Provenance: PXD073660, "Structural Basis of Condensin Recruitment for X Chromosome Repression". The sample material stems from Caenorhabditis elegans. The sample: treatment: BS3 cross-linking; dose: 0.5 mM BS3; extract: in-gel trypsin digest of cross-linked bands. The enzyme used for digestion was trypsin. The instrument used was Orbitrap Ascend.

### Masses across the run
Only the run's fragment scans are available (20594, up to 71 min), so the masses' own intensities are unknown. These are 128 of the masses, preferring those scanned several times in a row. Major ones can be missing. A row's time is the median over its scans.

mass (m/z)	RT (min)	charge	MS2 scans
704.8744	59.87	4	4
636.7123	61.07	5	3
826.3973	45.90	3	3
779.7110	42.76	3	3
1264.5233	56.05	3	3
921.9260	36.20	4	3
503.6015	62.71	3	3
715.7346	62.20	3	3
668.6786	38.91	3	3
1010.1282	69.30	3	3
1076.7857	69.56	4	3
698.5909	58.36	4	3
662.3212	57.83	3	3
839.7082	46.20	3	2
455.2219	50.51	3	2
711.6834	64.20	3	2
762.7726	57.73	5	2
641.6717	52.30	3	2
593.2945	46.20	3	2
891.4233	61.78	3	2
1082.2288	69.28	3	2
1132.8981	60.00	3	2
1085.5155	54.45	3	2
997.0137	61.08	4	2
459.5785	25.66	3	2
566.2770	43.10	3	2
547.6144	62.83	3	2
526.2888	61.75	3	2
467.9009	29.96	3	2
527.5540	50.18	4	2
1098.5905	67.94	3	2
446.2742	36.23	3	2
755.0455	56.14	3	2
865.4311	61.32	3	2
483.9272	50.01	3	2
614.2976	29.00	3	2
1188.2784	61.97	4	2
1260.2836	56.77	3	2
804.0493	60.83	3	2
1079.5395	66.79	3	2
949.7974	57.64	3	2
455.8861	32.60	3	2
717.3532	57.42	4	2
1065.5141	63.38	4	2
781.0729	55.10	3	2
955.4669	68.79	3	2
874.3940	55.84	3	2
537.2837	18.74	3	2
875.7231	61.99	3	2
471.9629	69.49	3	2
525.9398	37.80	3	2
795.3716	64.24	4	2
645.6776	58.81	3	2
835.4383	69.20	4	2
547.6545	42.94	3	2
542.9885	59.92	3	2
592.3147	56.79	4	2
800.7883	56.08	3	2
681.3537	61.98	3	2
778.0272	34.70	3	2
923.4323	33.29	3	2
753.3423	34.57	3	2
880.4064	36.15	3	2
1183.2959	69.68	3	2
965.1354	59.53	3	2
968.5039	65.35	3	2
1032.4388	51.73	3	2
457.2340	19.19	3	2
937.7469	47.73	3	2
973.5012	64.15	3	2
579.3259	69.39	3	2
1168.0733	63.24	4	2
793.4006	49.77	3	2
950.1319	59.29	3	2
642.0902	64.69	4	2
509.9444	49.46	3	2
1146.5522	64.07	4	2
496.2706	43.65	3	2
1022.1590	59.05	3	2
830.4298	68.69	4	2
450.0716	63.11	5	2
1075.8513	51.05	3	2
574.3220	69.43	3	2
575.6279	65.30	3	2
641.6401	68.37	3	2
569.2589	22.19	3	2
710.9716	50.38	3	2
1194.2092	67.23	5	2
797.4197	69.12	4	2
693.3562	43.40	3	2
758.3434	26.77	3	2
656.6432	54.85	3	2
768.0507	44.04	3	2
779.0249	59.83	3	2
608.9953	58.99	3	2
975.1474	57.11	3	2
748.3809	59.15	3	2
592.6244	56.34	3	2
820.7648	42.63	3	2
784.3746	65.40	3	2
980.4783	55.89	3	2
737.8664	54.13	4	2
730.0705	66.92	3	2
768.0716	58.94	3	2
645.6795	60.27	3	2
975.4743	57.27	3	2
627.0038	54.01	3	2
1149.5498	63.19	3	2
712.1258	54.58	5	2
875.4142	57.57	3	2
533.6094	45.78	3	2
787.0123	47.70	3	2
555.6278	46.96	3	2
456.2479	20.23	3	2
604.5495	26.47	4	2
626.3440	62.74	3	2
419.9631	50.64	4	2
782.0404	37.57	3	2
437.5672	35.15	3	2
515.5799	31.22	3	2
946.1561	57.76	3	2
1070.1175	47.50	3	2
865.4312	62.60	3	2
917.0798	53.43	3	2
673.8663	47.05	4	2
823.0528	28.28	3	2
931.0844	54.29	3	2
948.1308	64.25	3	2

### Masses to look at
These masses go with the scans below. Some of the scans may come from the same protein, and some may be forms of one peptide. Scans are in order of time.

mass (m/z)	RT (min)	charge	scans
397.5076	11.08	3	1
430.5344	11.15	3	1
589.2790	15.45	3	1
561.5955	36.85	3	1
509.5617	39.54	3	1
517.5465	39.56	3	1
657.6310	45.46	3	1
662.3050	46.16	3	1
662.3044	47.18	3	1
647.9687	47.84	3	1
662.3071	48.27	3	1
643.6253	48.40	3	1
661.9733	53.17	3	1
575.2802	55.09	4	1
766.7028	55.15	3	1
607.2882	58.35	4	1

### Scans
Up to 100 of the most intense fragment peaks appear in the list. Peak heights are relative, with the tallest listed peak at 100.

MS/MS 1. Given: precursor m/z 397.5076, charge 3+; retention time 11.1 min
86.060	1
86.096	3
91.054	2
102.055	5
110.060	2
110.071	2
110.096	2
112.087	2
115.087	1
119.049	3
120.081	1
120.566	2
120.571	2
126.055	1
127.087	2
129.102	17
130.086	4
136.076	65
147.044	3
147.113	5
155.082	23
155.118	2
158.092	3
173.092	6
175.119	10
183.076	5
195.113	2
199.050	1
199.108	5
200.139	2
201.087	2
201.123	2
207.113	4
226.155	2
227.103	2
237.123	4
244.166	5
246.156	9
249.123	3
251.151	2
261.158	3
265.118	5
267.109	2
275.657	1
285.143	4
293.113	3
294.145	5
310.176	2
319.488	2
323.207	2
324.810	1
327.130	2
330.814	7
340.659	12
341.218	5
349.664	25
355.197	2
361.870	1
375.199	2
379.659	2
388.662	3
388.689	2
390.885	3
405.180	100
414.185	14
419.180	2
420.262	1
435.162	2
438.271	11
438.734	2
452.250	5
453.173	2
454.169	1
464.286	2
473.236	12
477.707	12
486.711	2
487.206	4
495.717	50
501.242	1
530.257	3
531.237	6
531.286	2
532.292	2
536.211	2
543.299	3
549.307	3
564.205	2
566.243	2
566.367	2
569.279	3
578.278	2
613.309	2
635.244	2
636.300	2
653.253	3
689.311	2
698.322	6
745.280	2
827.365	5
Best candidate: EAYEEH(cam)EAR (0.75)
From: Chromosome condensation protein dpy-27 (dpy-27, P48996), if the peptide is right
Peak assignments: 405.180: y6-H2O(2+) | 136.076: imm(Y) | 495.717: y7(2+) | 349.664: y5(2+) | 414.185: y6(2+) | 340.659: y5-H2O(2+) | 175.119: y1 | 246.156: y2 | 330.814: y7(3+) | 173.092: a2 | 531.237: y8(2+) | 698.322: y5 | 827.365: y6 | 265.118: int YE-CO | 183.076: b2-H2O | 102.055: a1 | 487.206: y7-NH3(2+) | 285.143: y4(2+) | 293.113: int YE | 569.279: y4 | 158.092: y1-NH3 | 110.071: imm(H) | 435.162: int EEH(cam)-H2O | 375.199: y3 | 486.711: y7-H2O(2+) | 112.087: imm(R-NH3) | 453.173: int EEH(cam) | 201.087: b2

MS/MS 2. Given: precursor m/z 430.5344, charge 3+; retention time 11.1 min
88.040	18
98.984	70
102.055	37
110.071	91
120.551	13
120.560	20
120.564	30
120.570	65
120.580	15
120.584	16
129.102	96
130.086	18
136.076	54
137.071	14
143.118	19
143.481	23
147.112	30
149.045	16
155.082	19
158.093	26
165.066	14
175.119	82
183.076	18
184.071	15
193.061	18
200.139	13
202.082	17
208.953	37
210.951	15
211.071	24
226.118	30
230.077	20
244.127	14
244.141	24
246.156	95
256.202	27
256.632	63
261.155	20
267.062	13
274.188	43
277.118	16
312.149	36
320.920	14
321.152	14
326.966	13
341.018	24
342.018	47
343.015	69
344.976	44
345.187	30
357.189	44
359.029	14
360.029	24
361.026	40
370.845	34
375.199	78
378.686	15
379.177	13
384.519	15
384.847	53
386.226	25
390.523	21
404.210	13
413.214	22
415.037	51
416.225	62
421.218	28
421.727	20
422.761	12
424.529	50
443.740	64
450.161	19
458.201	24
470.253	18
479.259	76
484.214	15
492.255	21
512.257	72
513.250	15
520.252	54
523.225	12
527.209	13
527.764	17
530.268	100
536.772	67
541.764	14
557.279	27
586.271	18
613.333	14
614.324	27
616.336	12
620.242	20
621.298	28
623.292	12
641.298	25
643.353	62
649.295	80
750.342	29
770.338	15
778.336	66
Best candidate: REAYEEHEAR (0.99)
From: Chromosome condensation protein dpy-27 (dpy-27, P48996)
Peak assignments: 246.156: y2 | 110.071: imm(H) | 175.119: y1 | 649.295: b5 | 375.199: y3 | 512.257: y4 | 778.336: b6 | 256.632: y4(2+) | 520.252: b4 | 136.076: imm(Y) | 424.529: precursor-H2O(3+) | 357.189: b3 | 102.055: imm(E) | 312.149: y5-H2O(2+) | 750.342: a6 | 621.298: a5 | 158.093: y1-NH3 | 641.298: y5 | 458.201: b7(2+) | 492.255: a4 | 770.338: y6 | 321.152: y5(2+) | 623.292: y5-H2O

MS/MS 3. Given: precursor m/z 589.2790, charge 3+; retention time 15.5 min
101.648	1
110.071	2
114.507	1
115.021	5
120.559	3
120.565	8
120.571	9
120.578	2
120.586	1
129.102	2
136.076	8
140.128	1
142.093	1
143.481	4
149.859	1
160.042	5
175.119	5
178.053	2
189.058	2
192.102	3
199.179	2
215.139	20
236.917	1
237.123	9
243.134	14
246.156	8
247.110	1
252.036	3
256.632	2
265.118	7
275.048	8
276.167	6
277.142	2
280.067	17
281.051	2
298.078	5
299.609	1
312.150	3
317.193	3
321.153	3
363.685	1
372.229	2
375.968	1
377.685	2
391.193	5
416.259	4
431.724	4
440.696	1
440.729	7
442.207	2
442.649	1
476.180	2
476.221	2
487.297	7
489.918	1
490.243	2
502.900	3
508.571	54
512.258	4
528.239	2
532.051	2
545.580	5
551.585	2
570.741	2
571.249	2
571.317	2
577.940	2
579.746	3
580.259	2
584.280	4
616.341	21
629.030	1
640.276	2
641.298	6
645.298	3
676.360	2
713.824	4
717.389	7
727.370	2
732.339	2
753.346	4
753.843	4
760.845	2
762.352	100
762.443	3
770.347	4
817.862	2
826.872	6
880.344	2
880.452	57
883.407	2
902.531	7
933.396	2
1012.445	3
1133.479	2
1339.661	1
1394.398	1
Relative to scan 2, the neutral mass is about 476.23 Da heavier. Recurring here: that scan's y1, y2, y4, y4(2+), y5, y5(2+) and y6.
Best candidate: IEPHREAYEEHEAR (0.99)
From: Chromosome condensation protein dpy-27 (dpy-27, P48996)
Peak assignments: 762.352: y12(2+) | 508.571: y12(3+) | 215.139: a2 | 243.134: b2 | 246.156: y2 | 136.076: imm(Y) | 826.872: y13(2+) | 641.298: y5 | 175.119: y1 | 512.258: y4 | 753.843: y12-NH3(2+) | 713.824: y11(2+) | 753.346: y12-H2O(2+) | 770.347: y6 | 321.153: y5(2+) | 645.298: y10(2+) | 312.150: y5-H2O(2+) | 760.845: b12(2+) | 1133.479: y9 | 256.632: y4(2+) | 110.071: imm(H) | 551.585: y13(3+) | 933.396: y7 | 476.221: y11(3+) | 817.862: y13-H2O(2+)

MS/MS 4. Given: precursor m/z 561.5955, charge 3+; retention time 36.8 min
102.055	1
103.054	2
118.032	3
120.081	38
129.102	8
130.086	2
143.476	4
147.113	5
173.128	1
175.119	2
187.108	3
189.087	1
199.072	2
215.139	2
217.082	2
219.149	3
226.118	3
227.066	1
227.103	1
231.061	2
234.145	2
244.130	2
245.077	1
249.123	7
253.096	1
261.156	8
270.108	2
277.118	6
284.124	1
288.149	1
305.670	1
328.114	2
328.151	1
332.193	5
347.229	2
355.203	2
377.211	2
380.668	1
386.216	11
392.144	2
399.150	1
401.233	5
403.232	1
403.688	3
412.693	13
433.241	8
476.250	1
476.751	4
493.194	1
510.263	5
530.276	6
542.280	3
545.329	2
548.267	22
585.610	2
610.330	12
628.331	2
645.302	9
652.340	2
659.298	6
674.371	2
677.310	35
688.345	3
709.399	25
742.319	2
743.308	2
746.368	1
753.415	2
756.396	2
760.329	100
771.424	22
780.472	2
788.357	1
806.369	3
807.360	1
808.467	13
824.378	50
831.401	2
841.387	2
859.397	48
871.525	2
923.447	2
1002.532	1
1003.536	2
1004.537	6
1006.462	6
Best candidate: RMLEDDVFEDTANK (0.99)
From: Chromosome condensation protein dpy-27 (dpy-27, P48996)
Peak assignments: 760.329: b6 | 824.378: y7 | 859.397: b7 | 120.081: imm(F) | 677.310: y6 | 548.267: y5 | 412.693: y7(2+) | 645.302: b5 | 129.102: y1-H2O | 261.156: y2 | 433.241: y4 | 249.123: int FE-CO | 1006.462: b8 | 530.276: b4 | 277.118: int FE | 659.298: y6-H2O | 401.233: b3 | 332.193: y3 | 147.113: y1 | 806.369: y7-H2O | 403.688: y7-H2O(2+) | 130.086: y1-NH3 | 244.130: y2-NH3 | 831.401: a7 | 231.061: int DD | 743.308: b6-NH3 | 923.447: y8 | 742.319: b6-H2O | 217.082: int DT | 392.144: int FED | 841.387: b7-H2O | 199.072: int DT-H2O | 288.149: b2 | 189.087: int DT-CO | 380.668: b6(2+) | 227.066: int ED-H2O | 102.055: imm(E) | 245.077: int ED | 493.194: int FEDT

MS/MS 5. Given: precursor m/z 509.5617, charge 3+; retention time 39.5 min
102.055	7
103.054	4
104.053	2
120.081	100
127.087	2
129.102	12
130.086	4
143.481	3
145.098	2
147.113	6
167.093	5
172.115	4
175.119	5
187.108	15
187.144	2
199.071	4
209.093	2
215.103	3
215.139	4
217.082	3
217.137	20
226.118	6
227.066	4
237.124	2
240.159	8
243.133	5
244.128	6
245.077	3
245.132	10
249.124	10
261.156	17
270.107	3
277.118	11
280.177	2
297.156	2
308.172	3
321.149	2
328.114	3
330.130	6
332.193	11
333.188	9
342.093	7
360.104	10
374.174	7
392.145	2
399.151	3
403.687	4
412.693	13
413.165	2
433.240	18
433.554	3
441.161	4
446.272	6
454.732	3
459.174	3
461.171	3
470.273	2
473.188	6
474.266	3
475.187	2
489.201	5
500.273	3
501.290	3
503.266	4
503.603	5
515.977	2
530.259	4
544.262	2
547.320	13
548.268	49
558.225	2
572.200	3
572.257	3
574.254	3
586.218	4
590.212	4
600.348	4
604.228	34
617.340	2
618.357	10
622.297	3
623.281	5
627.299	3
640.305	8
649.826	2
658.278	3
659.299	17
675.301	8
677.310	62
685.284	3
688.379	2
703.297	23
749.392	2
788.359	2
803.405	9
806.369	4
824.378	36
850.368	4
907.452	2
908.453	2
Against scan 4, the neutral mass is about 156.10 Da lighter. Recurring here: that scan's y1, y2, y3, y4, y5, y6, y7 and y7(2+). Moved by the same mass: that scan's b3 to 245.132 (b2 here), b4 to 374.174 (b3 here), b5 to 489.201 (b4 here), b6 to 604.228 (b5 here), b7 to 703.297 (b6 here).
Best candidate: MLEDDVFEDTANK (0.99)
From: Chromosome condensation protein dpy-27 (dpy-27, P48996)
Peak assignments: 120.081: imm(F) | 677.310: y6 | 548.268: y5 | 824.378: y7 | 604.228: b5 | 703.297: b6 | 217.137: a2 | 433.240: y4 | 659.299: y6-H2O | 261.156: y2 | 187.108: int DV-CO | 412.693: y7(2+) | 129.102: y1-H2O | 332.193: y3 | 277.118: int FE | 249.124: int FE-CO | 245.132: b2 | 360.104: int EDD | 675.301: a6 | 342.093: int EDD-H2O | 374.174: b3 | 102.055: imm(E) | 147.113: y1 | 473.188: int LEDD | 244.128: y2-NH3 | 330.130: int DDV | 489.201: b4 | 243.133: int LE | 806.369: y7-H2O | 586.218: b5-H2O | 215.139: int LE-CO | 403.687: y7-H2O(2+) | 227.066: int ED-H2O | 130.086: y1-NH3 | 850.368: b7 | 530.259: y5-H2O | 199.071: int DT-H2O | 685.284: b6-H2O | 215.103: int DV | 459.174: int EDDV | 217.082: int DT | 245.077: int ED | 104.053: imm(M) | 392.145: int FED

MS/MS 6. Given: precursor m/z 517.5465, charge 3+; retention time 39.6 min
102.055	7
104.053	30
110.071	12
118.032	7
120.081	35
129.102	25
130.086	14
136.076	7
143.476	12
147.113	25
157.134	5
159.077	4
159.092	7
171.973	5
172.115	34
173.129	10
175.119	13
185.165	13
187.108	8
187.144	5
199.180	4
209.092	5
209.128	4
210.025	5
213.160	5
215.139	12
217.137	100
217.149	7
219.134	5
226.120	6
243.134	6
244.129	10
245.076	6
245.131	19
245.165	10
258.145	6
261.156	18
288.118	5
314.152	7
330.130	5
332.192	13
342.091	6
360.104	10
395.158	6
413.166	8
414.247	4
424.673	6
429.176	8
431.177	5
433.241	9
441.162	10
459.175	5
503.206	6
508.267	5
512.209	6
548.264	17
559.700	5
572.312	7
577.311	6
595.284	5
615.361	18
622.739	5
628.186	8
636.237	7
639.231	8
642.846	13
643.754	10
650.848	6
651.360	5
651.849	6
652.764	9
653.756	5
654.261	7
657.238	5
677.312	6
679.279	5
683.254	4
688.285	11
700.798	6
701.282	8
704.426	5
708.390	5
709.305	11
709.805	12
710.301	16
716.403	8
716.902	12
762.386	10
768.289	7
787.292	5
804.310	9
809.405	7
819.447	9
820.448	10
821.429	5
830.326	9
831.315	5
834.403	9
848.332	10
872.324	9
Against scan 5, the neutral mass is about 23.95 Da heavier. The peaks in common include scan 5's b2, y1, y2, y3, y4 and y5. Moved by the same mass, divided by the ion's charge: that scan's y7 to 848.332, y7(2+) to 424.673.
Best candidate: MLEDDVFEDTANK plus an aluminium ion in place of three protons (+23.958 Da), site not determined (0.90)
From: Chromosome condensation protein dpy-27 (dpy-27, P48996)
Peak assignments: 217.137: a2 | 120.081: imm(F) | 104.053: imm(M) | 129.102: y1-H2O | 147.113: y1 | 245.131: b2 | 261.156: y2 | 548.264: y5 | 710.301: y12(2+) | 130.086: y1-NH3 | 332.192: y3 | 360.104: int EDD | 848.332: y7 | 244.129: y2-NH3 | 433.241: y4 | 830.326: y7-H2O | 654.261: y11(2+)+i | 102.055: imm(E) | 342.091: int EDD-H2O | 424.673: y7(2+) | 831.315: y7-NH3 | 288.118: int DTA | 330.130: int DDV | 459.175: int EDDV | 653.756: y11(2+) | 683.254: y6-H2O

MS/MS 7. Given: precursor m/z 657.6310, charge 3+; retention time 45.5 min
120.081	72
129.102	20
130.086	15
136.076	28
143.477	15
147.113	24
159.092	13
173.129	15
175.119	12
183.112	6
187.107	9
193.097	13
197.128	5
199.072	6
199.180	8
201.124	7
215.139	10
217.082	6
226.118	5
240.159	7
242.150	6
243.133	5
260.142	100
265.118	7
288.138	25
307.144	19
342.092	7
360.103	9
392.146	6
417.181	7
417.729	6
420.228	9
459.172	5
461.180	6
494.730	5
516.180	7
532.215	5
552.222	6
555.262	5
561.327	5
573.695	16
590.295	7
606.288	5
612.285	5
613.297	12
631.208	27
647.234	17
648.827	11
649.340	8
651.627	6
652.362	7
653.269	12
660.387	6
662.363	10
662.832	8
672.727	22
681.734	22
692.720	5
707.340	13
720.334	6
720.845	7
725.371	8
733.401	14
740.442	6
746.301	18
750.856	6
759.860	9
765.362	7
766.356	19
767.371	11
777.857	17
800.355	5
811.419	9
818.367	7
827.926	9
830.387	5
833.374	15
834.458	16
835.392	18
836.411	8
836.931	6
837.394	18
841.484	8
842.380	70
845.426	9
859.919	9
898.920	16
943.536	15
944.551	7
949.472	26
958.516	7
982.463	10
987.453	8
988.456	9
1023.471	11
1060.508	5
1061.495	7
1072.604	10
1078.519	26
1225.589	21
Best candidate: (carb)-MLEDDVFEDTANKIC(cam)K (0.85)
From: Chromosome condensation protein dpy-27 (dpy-27, P48996)
Peak assignments: 260.142: a2 | 120.081: imm(F) | 842.380: y14(2+) | 949.472: y8 | 1078.519: y9 | 288.138: b2 | 147.113: y1 | 1225.589: y10 | 129.102: y1-H2O | 307.144: y2 | 746.301: b6 | 777.857: y13(2+) | 647.234: b5 | 898.920: y15(2+) | 834.458: y7 | 130.086: y1-NH3 | 833.374: y14-H2O(2+) | 733.401: y6 | 613.297: y10(2+) | 215.139: int LE-CO | 662.363: y5 | 360.103: int EDD | 420.228: y3 | 662.832: y11(2+) | 342.092: int EDD-H2O | 417.181: b3 | 1061.495: y9-NH3 | 417.729: y7(2+) | 199.072: int DT-H2O | 392.146: int FED | 217.082: int DT | 651.627: precursor-H2O(3+) | 459.172: int EDDV | 243.133: int LE | 1060.508: y9-H2O

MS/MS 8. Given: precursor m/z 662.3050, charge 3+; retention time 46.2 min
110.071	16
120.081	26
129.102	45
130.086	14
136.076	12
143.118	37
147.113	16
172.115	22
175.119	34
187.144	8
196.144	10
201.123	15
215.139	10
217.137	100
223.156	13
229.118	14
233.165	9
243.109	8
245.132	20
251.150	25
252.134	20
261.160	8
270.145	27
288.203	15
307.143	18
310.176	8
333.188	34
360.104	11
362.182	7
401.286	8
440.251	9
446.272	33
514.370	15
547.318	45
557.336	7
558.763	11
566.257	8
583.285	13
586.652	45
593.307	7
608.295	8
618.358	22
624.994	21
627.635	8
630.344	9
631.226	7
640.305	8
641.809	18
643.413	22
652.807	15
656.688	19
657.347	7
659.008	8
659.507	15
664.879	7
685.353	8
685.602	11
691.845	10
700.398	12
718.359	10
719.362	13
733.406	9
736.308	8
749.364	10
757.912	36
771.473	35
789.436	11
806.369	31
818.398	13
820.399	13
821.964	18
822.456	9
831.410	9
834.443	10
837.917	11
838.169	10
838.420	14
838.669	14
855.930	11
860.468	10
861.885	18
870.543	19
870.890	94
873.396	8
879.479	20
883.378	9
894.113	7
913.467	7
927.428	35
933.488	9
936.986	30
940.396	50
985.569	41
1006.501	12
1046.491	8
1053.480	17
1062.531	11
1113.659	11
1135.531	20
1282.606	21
Relative to scan 7, this peptide measures about 14.02 Da heavier. Recurring here: scan 7's y1, y2, y6 and y7.
Best candidate: MLEDDVFED(cam)TANKIC(cam)K (0.85)
From: Chromosome condensation protein dpy-27 (dpy-27, P48996)
Peak assignments: 217.137: a2 | 870.890: y14(2+) | 129.102: y1-H2O | 927.428: y15(2+) | 806.369: y13(2+) | 120.081: imm(F) | 1282.606: y10 | 245.132: b2 | 1135.531: y9 | 861.885: y14-H2O(2+) | 307.143: y2 | 641.809: y10(2+) | 147.113: y1 | 130.086: y1-NH3 | 1006.501: y8 | 360.104: int EDD | 834.443: y7 | 733.406: y6

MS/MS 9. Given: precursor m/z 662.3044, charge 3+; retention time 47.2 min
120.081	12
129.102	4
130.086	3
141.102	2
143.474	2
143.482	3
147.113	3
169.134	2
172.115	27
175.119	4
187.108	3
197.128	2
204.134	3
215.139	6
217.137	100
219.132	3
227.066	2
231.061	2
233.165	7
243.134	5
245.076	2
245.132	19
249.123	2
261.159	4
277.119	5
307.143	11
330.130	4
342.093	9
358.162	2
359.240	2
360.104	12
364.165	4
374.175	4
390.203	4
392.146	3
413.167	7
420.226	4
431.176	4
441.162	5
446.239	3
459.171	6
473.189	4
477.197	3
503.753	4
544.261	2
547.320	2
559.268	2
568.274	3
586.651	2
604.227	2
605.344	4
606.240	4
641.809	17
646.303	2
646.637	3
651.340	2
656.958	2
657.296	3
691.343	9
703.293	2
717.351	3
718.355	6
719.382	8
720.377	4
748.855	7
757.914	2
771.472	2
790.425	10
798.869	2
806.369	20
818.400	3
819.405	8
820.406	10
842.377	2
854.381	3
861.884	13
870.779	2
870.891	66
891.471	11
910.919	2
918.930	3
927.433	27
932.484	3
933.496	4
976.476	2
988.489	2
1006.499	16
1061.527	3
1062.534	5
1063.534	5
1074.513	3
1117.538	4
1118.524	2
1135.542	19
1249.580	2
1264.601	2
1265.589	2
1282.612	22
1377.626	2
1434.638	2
The same precursor as scan 8. A modification may sit on another residue here, which would move the fragments between the two sites. The peaks in common include scan 8's y2, y8, y9, y10, y10(2+), y13(2+), y14(2+) and y15(2+).
Best candidate: MLEDDVFEDTANK(cam)IC(cam)K (0.90)
From: Chromosome condensation protein dpy-27 (dpy-27, P48996)
Peak assignments: 217.137: a2 | 870.891: y14(2+) | 927.433: y15(2+) | 1282.612: y10 | 806.369: y13(2+) | 1135.542: y9 | 245.132: b2 | 641.809: y10(2+) | 1006.499: y8 | 861.884: y14-H2O(2+) | 120.081: imm(F) | 360.104: int EDD | 307.143: y2 | 891.471: y7 | 790.425: y6 | 342.093: int EDD-H2O | 691.343: y11(2+) | 719.382: y5 | 748.855: y12(2+) | 215.139: int LE-CO | 459.171: int EDDV | 277.119: int FE | 243.134: int LE | 374.175: b3 | 605.344: y4 | 420.226: y3 | 503.753: y8(2+) | 330.130: int DDV | 473.189: int LEDD | 1117.538: y9-H2O | 129.102: y1-H2O | 130.086: y1-NH3 | 568.274: y9(2+) | 147.113: y1 | 446.239: y7(2+) | 392.146: int FED | 477.197: int DDVF | 703.293: b6 | 1265.589: y10-NH3 | 227.066: int ED-H2O | 1118.524: y9-NH3 | 988.489: y8-H2O | 249.123: int FE-CO | 604.227: b5 | 231.061: int DD | 245.076: int ED | 559.268: y9-H2O(2+) | 358.162: int LED | 1264.601: y10-H2O

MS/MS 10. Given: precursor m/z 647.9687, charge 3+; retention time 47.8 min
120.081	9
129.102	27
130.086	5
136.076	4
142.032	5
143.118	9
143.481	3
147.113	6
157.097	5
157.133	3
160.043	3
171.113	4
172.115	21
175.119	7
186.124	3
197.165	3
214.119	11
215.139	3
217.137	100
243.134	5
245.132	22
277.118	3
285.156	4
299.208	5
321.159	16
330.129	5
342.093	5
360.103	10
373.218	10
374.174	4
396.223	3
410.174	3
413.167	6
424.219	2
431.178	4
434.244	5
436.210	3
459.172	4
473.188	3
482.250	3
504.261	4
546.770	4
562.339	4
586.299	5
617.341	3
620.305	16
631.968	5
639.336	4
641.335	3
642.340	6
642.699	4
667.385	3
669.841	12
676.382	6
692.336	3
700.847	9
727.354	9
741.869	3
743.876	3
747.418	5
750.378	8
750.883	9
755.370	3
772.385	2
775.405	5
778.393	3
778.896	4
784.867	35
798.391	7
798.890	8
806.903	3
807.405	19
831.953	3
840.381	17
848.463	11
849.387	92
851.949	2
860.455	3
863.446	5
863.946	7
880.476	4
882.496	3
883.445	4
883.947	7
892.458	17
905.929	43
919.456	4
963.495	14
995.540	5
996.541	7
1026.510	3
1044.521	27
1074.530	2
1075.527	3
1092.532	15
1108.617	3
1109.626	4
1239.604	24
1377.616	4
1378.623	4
Against scan 9, the neutral mass is about 43.01 Da lighter. The peaks in common include that scan's b2, b3 and y1. Shifted by that mass: scan 9's y4 to 562.339, y5 to 676.382, y6 to 747.418, y7 to 848.463, y8 to 963.495.
Best candidate: MLEDDVFEDTANKIC(pam)K (0.90)
From: Chromosome condensation protein dpy-27 (dpy-27, P48996)
Peak assignments: 217.137: a2 | 849.387: y14(2+) | 905.929: y15(2+) | 784.867: y13(2+) | 129.102: y1-H2O | 1239.604: y10 | 245.132: b2 | 840.381: y14-H2O(2+) | 620.305: y10(2+) | 321.159: y2 | 1092.532: y9 | 963.495: y8 | 669.841: y11(2+) | 848.463: y7 | 360.103: int EDD | 727.354: y12(2+) | 120.081: imm(F) | 147.113: y1 | 676.382: y5 | 434.244: y3 | 243.134: int LE | 130.086: y1-NH3 | 747.418: y6 | 342.093: int EDD-H2O | 330.129: int DDV | 374.174: b3 | 459.172: int EDDV | 562.339: y4 | 546.770: y9(2+) | 473.188: int LEDD | 1075.527: y9-H2O+i | 482.250: y8(2+) | 215.139: int LE-CO | 277.118: int FE | 1074.530: y9-H2O

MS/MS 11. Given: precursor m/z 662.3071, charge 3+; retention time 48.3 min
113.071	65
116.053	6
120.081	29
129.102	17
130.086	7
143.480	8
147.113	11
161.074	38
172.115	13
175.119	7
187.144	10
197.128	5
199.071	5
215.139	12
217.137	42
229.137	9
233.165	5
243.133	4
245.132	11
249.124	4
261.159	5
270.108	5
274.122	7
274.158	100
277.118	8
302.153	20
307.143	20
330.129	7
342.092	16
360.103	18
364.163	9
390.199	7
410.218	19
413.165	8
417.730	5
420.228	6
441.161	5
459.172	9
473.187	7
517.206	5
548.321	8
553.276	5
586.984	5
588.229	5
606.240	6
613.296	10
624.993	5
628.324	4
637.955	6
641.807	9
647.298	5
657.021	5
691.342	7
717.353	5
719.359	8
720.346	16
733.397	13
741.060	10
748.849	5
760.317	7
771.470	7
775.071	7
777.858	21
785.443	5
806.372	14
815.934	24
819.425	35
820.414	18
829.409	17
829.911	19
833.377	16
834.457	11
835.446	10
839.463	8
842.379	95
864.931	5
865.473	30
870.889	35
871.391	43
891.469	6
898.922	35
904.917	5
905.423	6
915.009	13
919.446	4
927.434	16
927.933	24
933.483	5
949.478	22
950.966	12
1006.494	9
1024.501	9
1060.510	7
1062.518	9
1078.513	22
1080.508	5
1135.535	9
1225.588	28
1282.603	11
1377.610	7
Best candidate: (cam)-MLEDDVFEDTANKIC(cam)K (0.35); MLE(cam)DDVFEDTANKIC(cam)K (0.10); MLED(cam)DVFEDTANKIC(cam)K (0.10); M(cam)LEDDVFEDTANKIC(cam)K (0.10)
Too few site-determining ions to place the modification firmly.
From: Chromosome condensation protein dpy-27 (dpy-27, P48996), if the peptide is right
Peak assignments for the leading candidate: 274.158: a2 | 842.379: y14(2+) | 161.074: a1 | 898.922: y15(2+) | 120.081: imm(F) | 1225.588: y10 | 1078.513: y9 | 949.478: y8 | 777.858: y13(2+) | 302.153: b2 | 307.143: y2 | 360.103: int EDD | 129.102: y1-H2O | 833.377: y14-H2O(2+) | 342.092: int EDD-H2O | 720.346: y12(2+) | 733.397: y6 | 834.457: y7 | 147.113: y1 | 613.296: y10(2+) | 459.172: int EDDV | 548.321: y4 | 760.317: b6 | 130.086: y1-NH3 | 1060.510: y9-H2O | 330.129: int DDV | 473.187: int LEDD | 420.228: y3 | 417.730: y7(2+)

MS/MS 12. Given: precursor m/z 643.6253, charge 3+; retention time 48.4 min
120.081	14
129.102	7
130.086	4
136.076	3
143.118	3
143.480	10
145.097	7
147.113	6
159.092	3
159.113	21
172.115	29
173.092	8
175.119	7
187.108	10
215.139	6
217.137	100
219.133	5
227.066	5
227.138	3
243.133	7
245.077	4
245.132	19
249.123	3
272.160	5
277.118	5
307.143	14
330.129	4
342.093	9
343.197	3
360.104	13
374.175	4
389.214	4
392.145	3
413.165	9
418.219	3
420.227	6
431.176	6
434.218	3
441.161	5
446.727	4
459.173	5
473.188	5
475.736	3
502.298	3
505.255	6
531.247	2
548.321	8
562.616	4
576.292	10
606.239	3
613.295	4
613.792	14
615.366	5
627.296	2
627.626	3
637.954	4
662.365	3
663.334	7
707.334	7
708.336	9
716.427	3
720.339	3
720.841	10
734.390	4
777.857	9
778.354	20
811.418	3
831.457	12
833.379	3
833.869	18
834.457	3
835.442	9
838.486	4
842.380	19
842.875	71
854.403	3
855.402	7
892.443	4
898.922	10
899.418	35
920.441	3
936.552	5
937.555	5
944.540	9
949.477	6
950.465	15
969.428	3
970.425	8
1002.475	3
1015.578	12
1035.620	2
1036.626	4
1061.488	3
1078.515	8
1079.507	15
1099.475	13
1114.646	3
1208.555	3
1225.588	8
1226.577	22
Relative to scan 9, this peptide measures about 56.04 Da lighter. The peaks in common include scan 9's b2, b3, y1, y2 and y3. Moved by the same mass, divided by the ion's charge: scan 9's y6 to 734.390, y7 to 835.442, y7(2+) to 418.219, y8 to 950.465, y8(2+) to 475.736.
Best candidate: MLEDDVFEDTAN(deam)KIC(cam)K (0.85)
From: Chromosome condensation protein dpy-27 (dpy-27, P48996)
Peak assignments: 217.137: a2 | 842.875: y14(2+) | 899.418: y15(2+) | 1226.577: y10 | 778.354: y13(2+) | 245.132: b2 | 833.869: y14-H2O(2+) | 1079.507: y9 | 950.465: y8 | 307.143: y2 | 120.081: imm(F) | 613.792: y10(2+) | 360.104: int EDD | 720.841: y12(2+) | 835.442: y7 | 342.093: int EDD-H2O | 173.092: int TA | 548.321: y4 | 663.334: y11(2+) | 129.102: y1-H2O | 243.133: int LE | 145.097: int TA-CO | 420.227: y3 | 215.139: int LE-CO | 147.113: y1 | 227.066: int ED-H2O | 277.118: int FE | 459.173: int EDDV | 473.188: int LEDD | 330.129: int DDV | 734.390: y6 | 637.954: precursor-NH3(3+) | 130.086: y1-NH3 | 374.175: b3 | 245.077: int ED | 392.145: int FED | 418.219: y7(2+) | 249.123: int FE-CO | 1061.488: y9-H2O | 1208.555: y10-H2O | 475.736: y8(2+) | 531.247: y9-H2O(2+)

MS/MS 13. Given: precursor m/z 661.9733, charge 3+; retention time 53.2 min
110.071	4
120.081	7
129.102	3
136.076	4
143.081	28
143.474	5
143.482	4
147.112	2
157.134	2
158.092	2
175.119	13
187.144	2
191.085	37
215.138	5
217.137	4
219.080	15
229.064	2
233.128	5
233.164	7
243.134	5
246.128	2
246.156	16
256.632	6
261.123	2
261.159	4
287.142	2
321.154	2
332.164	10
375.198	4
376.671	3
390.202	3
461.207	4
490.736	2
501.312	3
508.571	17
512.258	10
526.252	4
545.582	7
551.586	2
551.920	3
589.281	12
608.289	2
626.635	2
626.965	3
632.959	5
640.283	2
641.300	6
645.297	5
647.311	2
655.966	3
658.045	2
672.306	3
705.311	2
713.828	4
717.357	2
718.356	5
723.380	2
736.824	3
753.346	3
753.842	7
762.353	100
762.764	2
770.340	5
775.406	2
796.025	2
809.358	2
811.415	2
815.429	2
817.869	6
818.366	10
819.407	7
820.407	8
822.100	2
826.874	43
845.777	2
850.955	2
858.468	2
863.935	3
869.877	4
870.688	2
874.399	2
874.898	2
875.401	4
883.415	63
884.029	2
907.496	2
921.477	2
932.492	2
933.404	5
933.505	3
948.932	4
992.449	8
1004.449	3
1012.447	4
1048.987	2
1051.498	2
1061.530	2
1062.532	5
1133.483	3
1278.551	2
Against scan 3, this peptide measures about 218.08 Da heavier. The peaks in common include scan 3's y6, y7, y9, y10(2+), y11(2+), y12(2+), y13(2+) and y13(3+). Shifted by that mass, divided by the ion's charge: scan 3's b2 to 461.207 (b4 here), b12(2+) to 869.877 (b14(2+) here).
Best candidate: SMIEPHREAYEEHEAR (0.99)
From: Chromosome condensation protein dpy-27 (dpy-27, P48996)
Peak assignments: 762.353: y12(2+) | 883.415: y14(2+) | 826.874: y13(2+) | 191.085: a2 | 246.156: y2 | 219.080: b2 | 175.119: y1 | 589.281: y14(3+) | 512.258: y4 | 332.164: b3 | 818.366: y13-NH3(2+) | 992.449: precursor(2+) | 753.842: y12-NH3(2+) | 817.869: y13-H2O(2+) | 641.300: y5 | 256.632: y4(2+) | 770.340: y6 | 215.138: int IE-CO | 645.297: y10(2+) | 933.404: y7 | 243.134: int IE | 632.959: y15(3+) | 869.877: b14(2+) | 875.401: y14-NH3(2+)+i | 526.252: b9(2+) | 713.828: y11(2+) | 948.932: y15(2+) | 110.071: imm(H) | 375.198: y3 | 461.207: b4 | 136.076: imm(Y) | 1133.483: y9 | 551.920: y13(3+)+i | 655.966: precursor-H2O(3+) | 736.824: b12(2+) | 1004.449: y8 | 672.306: b11(2+) | 753.346: y12-H2O(2+) | 376.671: y6-H2O(2+) | 705.311: y11-NH3(2+) | 874.898: y14-NH3(2+) | 551.586: y13(3+) | 321.154: y5(2+) | 158.092: y1-NH3 | 1051.498: b9 | 490.736: b8(2+)

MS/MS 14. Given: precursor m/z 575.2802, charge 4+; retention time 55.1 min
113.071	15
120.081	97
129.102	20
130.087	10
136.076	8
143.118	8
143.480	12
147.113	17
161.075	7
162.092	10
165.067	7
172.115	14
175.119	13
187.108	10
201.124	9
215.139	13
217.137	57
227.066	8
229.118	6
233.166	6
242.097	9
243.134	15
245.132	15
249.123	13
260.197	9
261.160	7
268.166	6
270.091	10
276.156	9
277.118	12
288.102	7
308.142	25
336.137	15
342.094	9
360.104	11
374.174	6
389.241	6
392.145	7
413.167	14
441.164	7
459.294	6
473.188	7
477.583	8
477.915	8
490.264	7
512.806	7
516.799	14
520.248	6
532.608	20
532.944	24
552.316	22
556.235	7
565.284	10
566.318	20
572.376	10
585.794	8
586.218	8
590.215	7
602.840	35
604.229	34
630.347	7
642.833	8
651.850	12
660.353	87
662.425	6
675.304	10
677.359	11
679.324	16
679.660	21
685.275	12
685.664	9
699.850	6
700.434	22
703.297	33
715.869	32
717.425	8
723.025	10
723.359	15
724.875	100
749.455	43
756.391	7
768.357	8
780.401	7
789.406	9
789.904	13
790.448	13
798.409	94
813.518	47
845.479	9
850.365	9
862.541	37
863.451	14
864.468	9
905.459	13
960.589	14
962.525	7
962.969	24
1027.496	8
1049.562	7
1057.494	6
Against scan 8, the neutral mass is about 313.20 Da heavier. Shared peaks include scan 8's b2 and y1. Moved by the same mass, divided by the ion's charge: scan 8's y10(2+) to 798.409 (y13(2+) here), y13(2+) to 962.969 (y16(2+) here), y14(2+) to 1027.496 (y17(2+) here).
Best candidate: MLEDDVFEDTANKIC(cam)KLEK (0.99)
From: Chromosome condensation protein dpy-27 (dpy-27, P48996)
Peak assignments: 724.875: y12(2+) | 120.081: imm(F) | 798.409: y13(2+) | 660.353: y11(2+) | 217.137: a2 | 602.840: y10(2+) | 604.229: b5 | 703.297: b6 | 715.869: y12-H2O(2+) | 962.969: y16(2+) | 532.944: y13(3+)+i | 552.316: y9(2+) | 129.102: y1-H2O | 532.608: y13(3+) | 147.113: y1 | 245.132: b2 | 723.359: y18(3+)+i | 243.134: int LE | 516.799: y8(2+) | 905.459: y15(2+) | 249.123: int FE-CO | 789.904: y13-H2O(2+)+i | 790.448: y6 | 215.139: int LE-CO | 277.118: int FE | 677.359: y5 | 360.104: int EDD | 675.304: a6 | 130.087: y1-NH3 | 723.025: y18(3+) | 342.094: int EDD-H2O | 276.156: y2 | 789.406: y13-H2O(2+) | 850.365: b7 | 1027.496: y17(2+) | 586.218: b5-H2O | 473.188: int LEDD | 392.145: int FED | 389.241: y3 | 374.174: b3

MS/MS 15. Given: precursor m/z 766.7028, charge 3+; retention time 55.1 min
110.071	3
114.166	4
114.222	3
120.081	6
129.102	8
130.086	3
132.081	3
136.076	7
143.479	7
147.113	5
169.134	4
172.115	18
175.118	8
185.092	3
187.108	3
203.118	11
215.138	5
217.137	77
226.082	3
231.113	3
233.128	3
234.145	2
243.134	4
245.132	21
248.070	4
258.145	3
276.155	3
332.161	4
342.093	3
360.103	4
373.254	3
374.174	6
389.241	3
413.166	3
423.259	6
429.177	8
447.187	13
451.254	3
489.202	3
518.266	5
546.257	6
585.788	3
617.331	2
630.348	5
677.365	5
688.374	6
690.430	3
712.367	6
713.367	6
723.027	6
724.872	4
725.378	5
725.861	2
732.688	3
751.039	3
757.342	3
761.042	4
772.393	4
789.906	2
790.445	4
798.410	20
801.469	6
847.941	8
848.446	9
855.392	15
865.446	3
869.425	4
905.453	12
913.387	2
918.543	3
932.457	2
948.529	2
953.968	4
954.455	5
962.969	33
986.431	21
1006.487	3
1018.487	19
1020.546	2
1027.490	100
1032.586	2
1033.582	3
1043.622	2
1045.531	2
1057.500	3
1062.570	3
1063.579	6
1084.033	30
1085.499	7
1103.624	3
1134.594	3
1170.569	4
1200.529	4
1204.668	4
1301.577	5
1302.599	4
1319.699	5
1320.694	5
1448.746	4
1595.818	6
Same neutral mass as scan 14, in a different charge state and at about the same time. Shared peaks include that scan's y5, y6, y12(2+), y13(2+), y15(2+), y16(2+), y17(2+) and y18(3+).
Best candidate: MLEDDVFEDTANKIC(cam)KLEK (0.99)
From: Chromosome condensation protein dpy-27 (dpy-27, P48996)
Peak assignments: 1027.490: y17(2+) | 217.137: a2 | 962.969: y16(2+) | 1084.033: y18(2+) | 245.132: b2 | 798.410: y13(2+) | 1018.487: y17-H2O(2+) | 905.453: y15(2+) | 848.446: y14(2+)+i | 847.941: y14(2+) | 129.102: y1-H2O | 1595.818: y13 | 120.081: imm(F) | 723.027: y18(3+) | 374.174: b3 | 725.378: y12(2+)+i | 215.138: int LE-CO | 677.365: y5 | 954.455: y16-NH3(2+) | 147.113: y1 | 1320.694: y11+i | 1319.699: y11 | 243.134: int LE | 1448.746: y12 | 1204.668: y10 | 724.872: y12(2+) | 360.103: int EDD | 790.445: y6 | 953.968: y16-H2O(2+) | 389.241: y3 | 342.093: int EDD-H2O | 130.086: y1-NH3 | 1103.624: y9 | 918.543: y7 | 489.202: b4 | 258.145: y2-H2O | 1033.582: y8+i | 276.155: y2 | 1032.586: y8

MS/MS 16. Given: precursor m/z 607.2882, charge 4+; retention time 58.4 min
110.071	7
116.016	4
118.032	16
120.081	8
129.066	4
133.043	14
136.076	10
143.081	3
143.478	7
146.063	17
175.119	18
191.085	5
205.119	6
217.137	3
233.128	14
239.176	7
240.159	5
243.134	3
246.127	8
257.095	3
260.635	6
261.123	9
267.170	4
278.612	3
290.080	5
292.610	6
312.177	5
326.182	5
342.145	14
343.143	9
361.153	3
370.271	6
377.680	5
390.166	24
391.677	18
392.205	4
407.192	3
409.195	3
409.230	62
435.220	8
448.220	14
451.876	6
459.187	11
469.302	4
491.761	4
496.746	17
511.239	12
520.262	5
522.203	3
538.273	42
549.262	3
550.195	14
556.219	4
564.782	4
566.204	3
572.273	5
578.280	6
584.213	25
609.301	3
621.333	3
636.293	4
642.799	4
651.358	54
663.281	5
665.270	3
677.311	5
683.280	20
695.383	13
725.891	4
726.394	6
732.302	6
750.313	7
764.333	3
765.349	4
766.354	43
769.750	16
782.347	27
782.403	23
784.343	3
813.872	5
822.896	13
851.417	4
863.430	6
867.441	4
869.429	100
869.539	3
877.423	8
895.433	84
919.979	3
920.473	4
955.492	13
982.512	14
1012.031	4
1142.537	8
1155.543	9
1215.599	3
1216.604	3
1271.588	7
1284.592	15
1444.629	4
Best candidate: (+26)-M(ox)TDGHVVLPYEC(cam)ISMIEPHR (0.65)
From: Chromosome condensation protein dpy-27 (dpy-27, P48996), if the peptide is right
Peak assignments: 869.429: y7 | 895.433: b8 | 409.230: y3 | 651.358: y5 | 766.354: y12(2+) | 538.273: y4 | 782.347: b7 | 584.213: b5 | 390.166: int PYE | 782.403: y6 | 683.280: b6 | 391.677: b7(2+) | 175.119: y1 | 496.746: b9(2+) | 146.063: a1 | 1284.592: b11 | 342.145: b6(2+) | 448.220: b8(2+) | 550.195: int PYEC(cam) | 982.512: y8 | 133.043: imm(C(cam)) | 233.128: int PY-CO | 822.896: y13(2+) | 511.239: y12(3+) | 136.076: imm(Y) | 343.143: int C(cam)IS-H2O | 1155.543: b10 | 261.123: int PY | 1142.537: y9 | 877.423: b8-H2O | 435.220: y7(2+) | 750.313: int PYEC(cam)IS | 110.071: imm(H) | 1271.588: y10 | 205.119: y3(2+) | 260.635: y4-H2O(2+) | 863.430: y14-H2O(2+) | 292.610: b5(2+) | 578.280: b10(2+) | 520.262: y4-H2O | 663.281: int PYEC(cam)I | 312.177: y2 | 813.872: b14-H2O(2+) | 290.080: int EC(cam) | 326.182: y5(2+) | 392.205: y3-NH3 | 491.761: y8(2+) | 642.799: b11(2+) | 851.417: y7-H2O | 1444.629: b12 | 636.293: y10(2+) | 867.441: a8 | 556.219: a5 | 665.270: b6-H2O | 764.333: b7-H2O | 361.153: int C(cam)IS | 243.134: int IE | 566.204: b5-H2O | 257.095: b2-H2O

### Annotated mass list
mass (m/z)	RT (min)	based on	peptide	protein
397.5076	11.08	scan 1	EAYEEH(cam)EAR (uncertain)	dpy-27, if the peptide is right
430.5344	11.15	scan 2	REAYEEHEAR	dpy-27
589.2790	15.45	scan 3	IEPHREAYEEHEAR	dpy-27
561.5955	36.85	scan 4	RMLEDDVFEDTANK	dpy-27
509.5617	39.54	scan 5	MLEDDVFEDTANK	dpy-27
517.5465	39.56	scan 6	MLEDDVFEDTANK and an aluminium ion in place of three protons (+23.958 Da), position not fixed by the fragments	dpy-27
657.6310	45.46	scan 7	(carb)-MLEDDVFEDTANKIC(cam)K	dpy-27
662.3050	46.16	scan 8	MLEDDVFED(cam)TANKIC(cam)K	dpy-27
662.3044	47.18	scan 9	MLEDDVFEDTANK(cam)IC(cam)K	dpy-27
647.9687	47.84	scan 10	MLEDDVFEDTANKIC(pam)K	dpy-27
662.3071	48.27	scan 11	(cam)-MLEDDVFEDTANKIC(cam)K (only a guess)	dpy-27, if the peptide is right
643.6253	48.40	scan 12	MLEDDVFEDTAN(deam)KIC(cam)K	dpy-27
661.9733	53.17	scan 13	SMIEPHREAYEEHEAR	dpy-27
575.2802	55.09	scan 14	MLEDDVFEDTANKIC(cam)KLEK	dpy-27
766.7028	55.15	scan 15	MLEDDVFEDTANKIC(cam)KLEK	dpy-27
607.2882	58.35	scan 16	(+26)-M(ox)TDGHVVLPYEC(cam)ISMIEPHR (uncertain)	dpy-27, if the peptide is right

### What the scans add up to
- Scans 2, 3, 4, 5, 6, 7, 8, 9, 10, 12, 13, 14 and 15: 7 peptides of Chromosome condensation protein dpy-27 (dpy-27, P48996). These scans cover residues 1096-1130 of its 1469 residues. Scans 1, 11 and 16 may belong here too.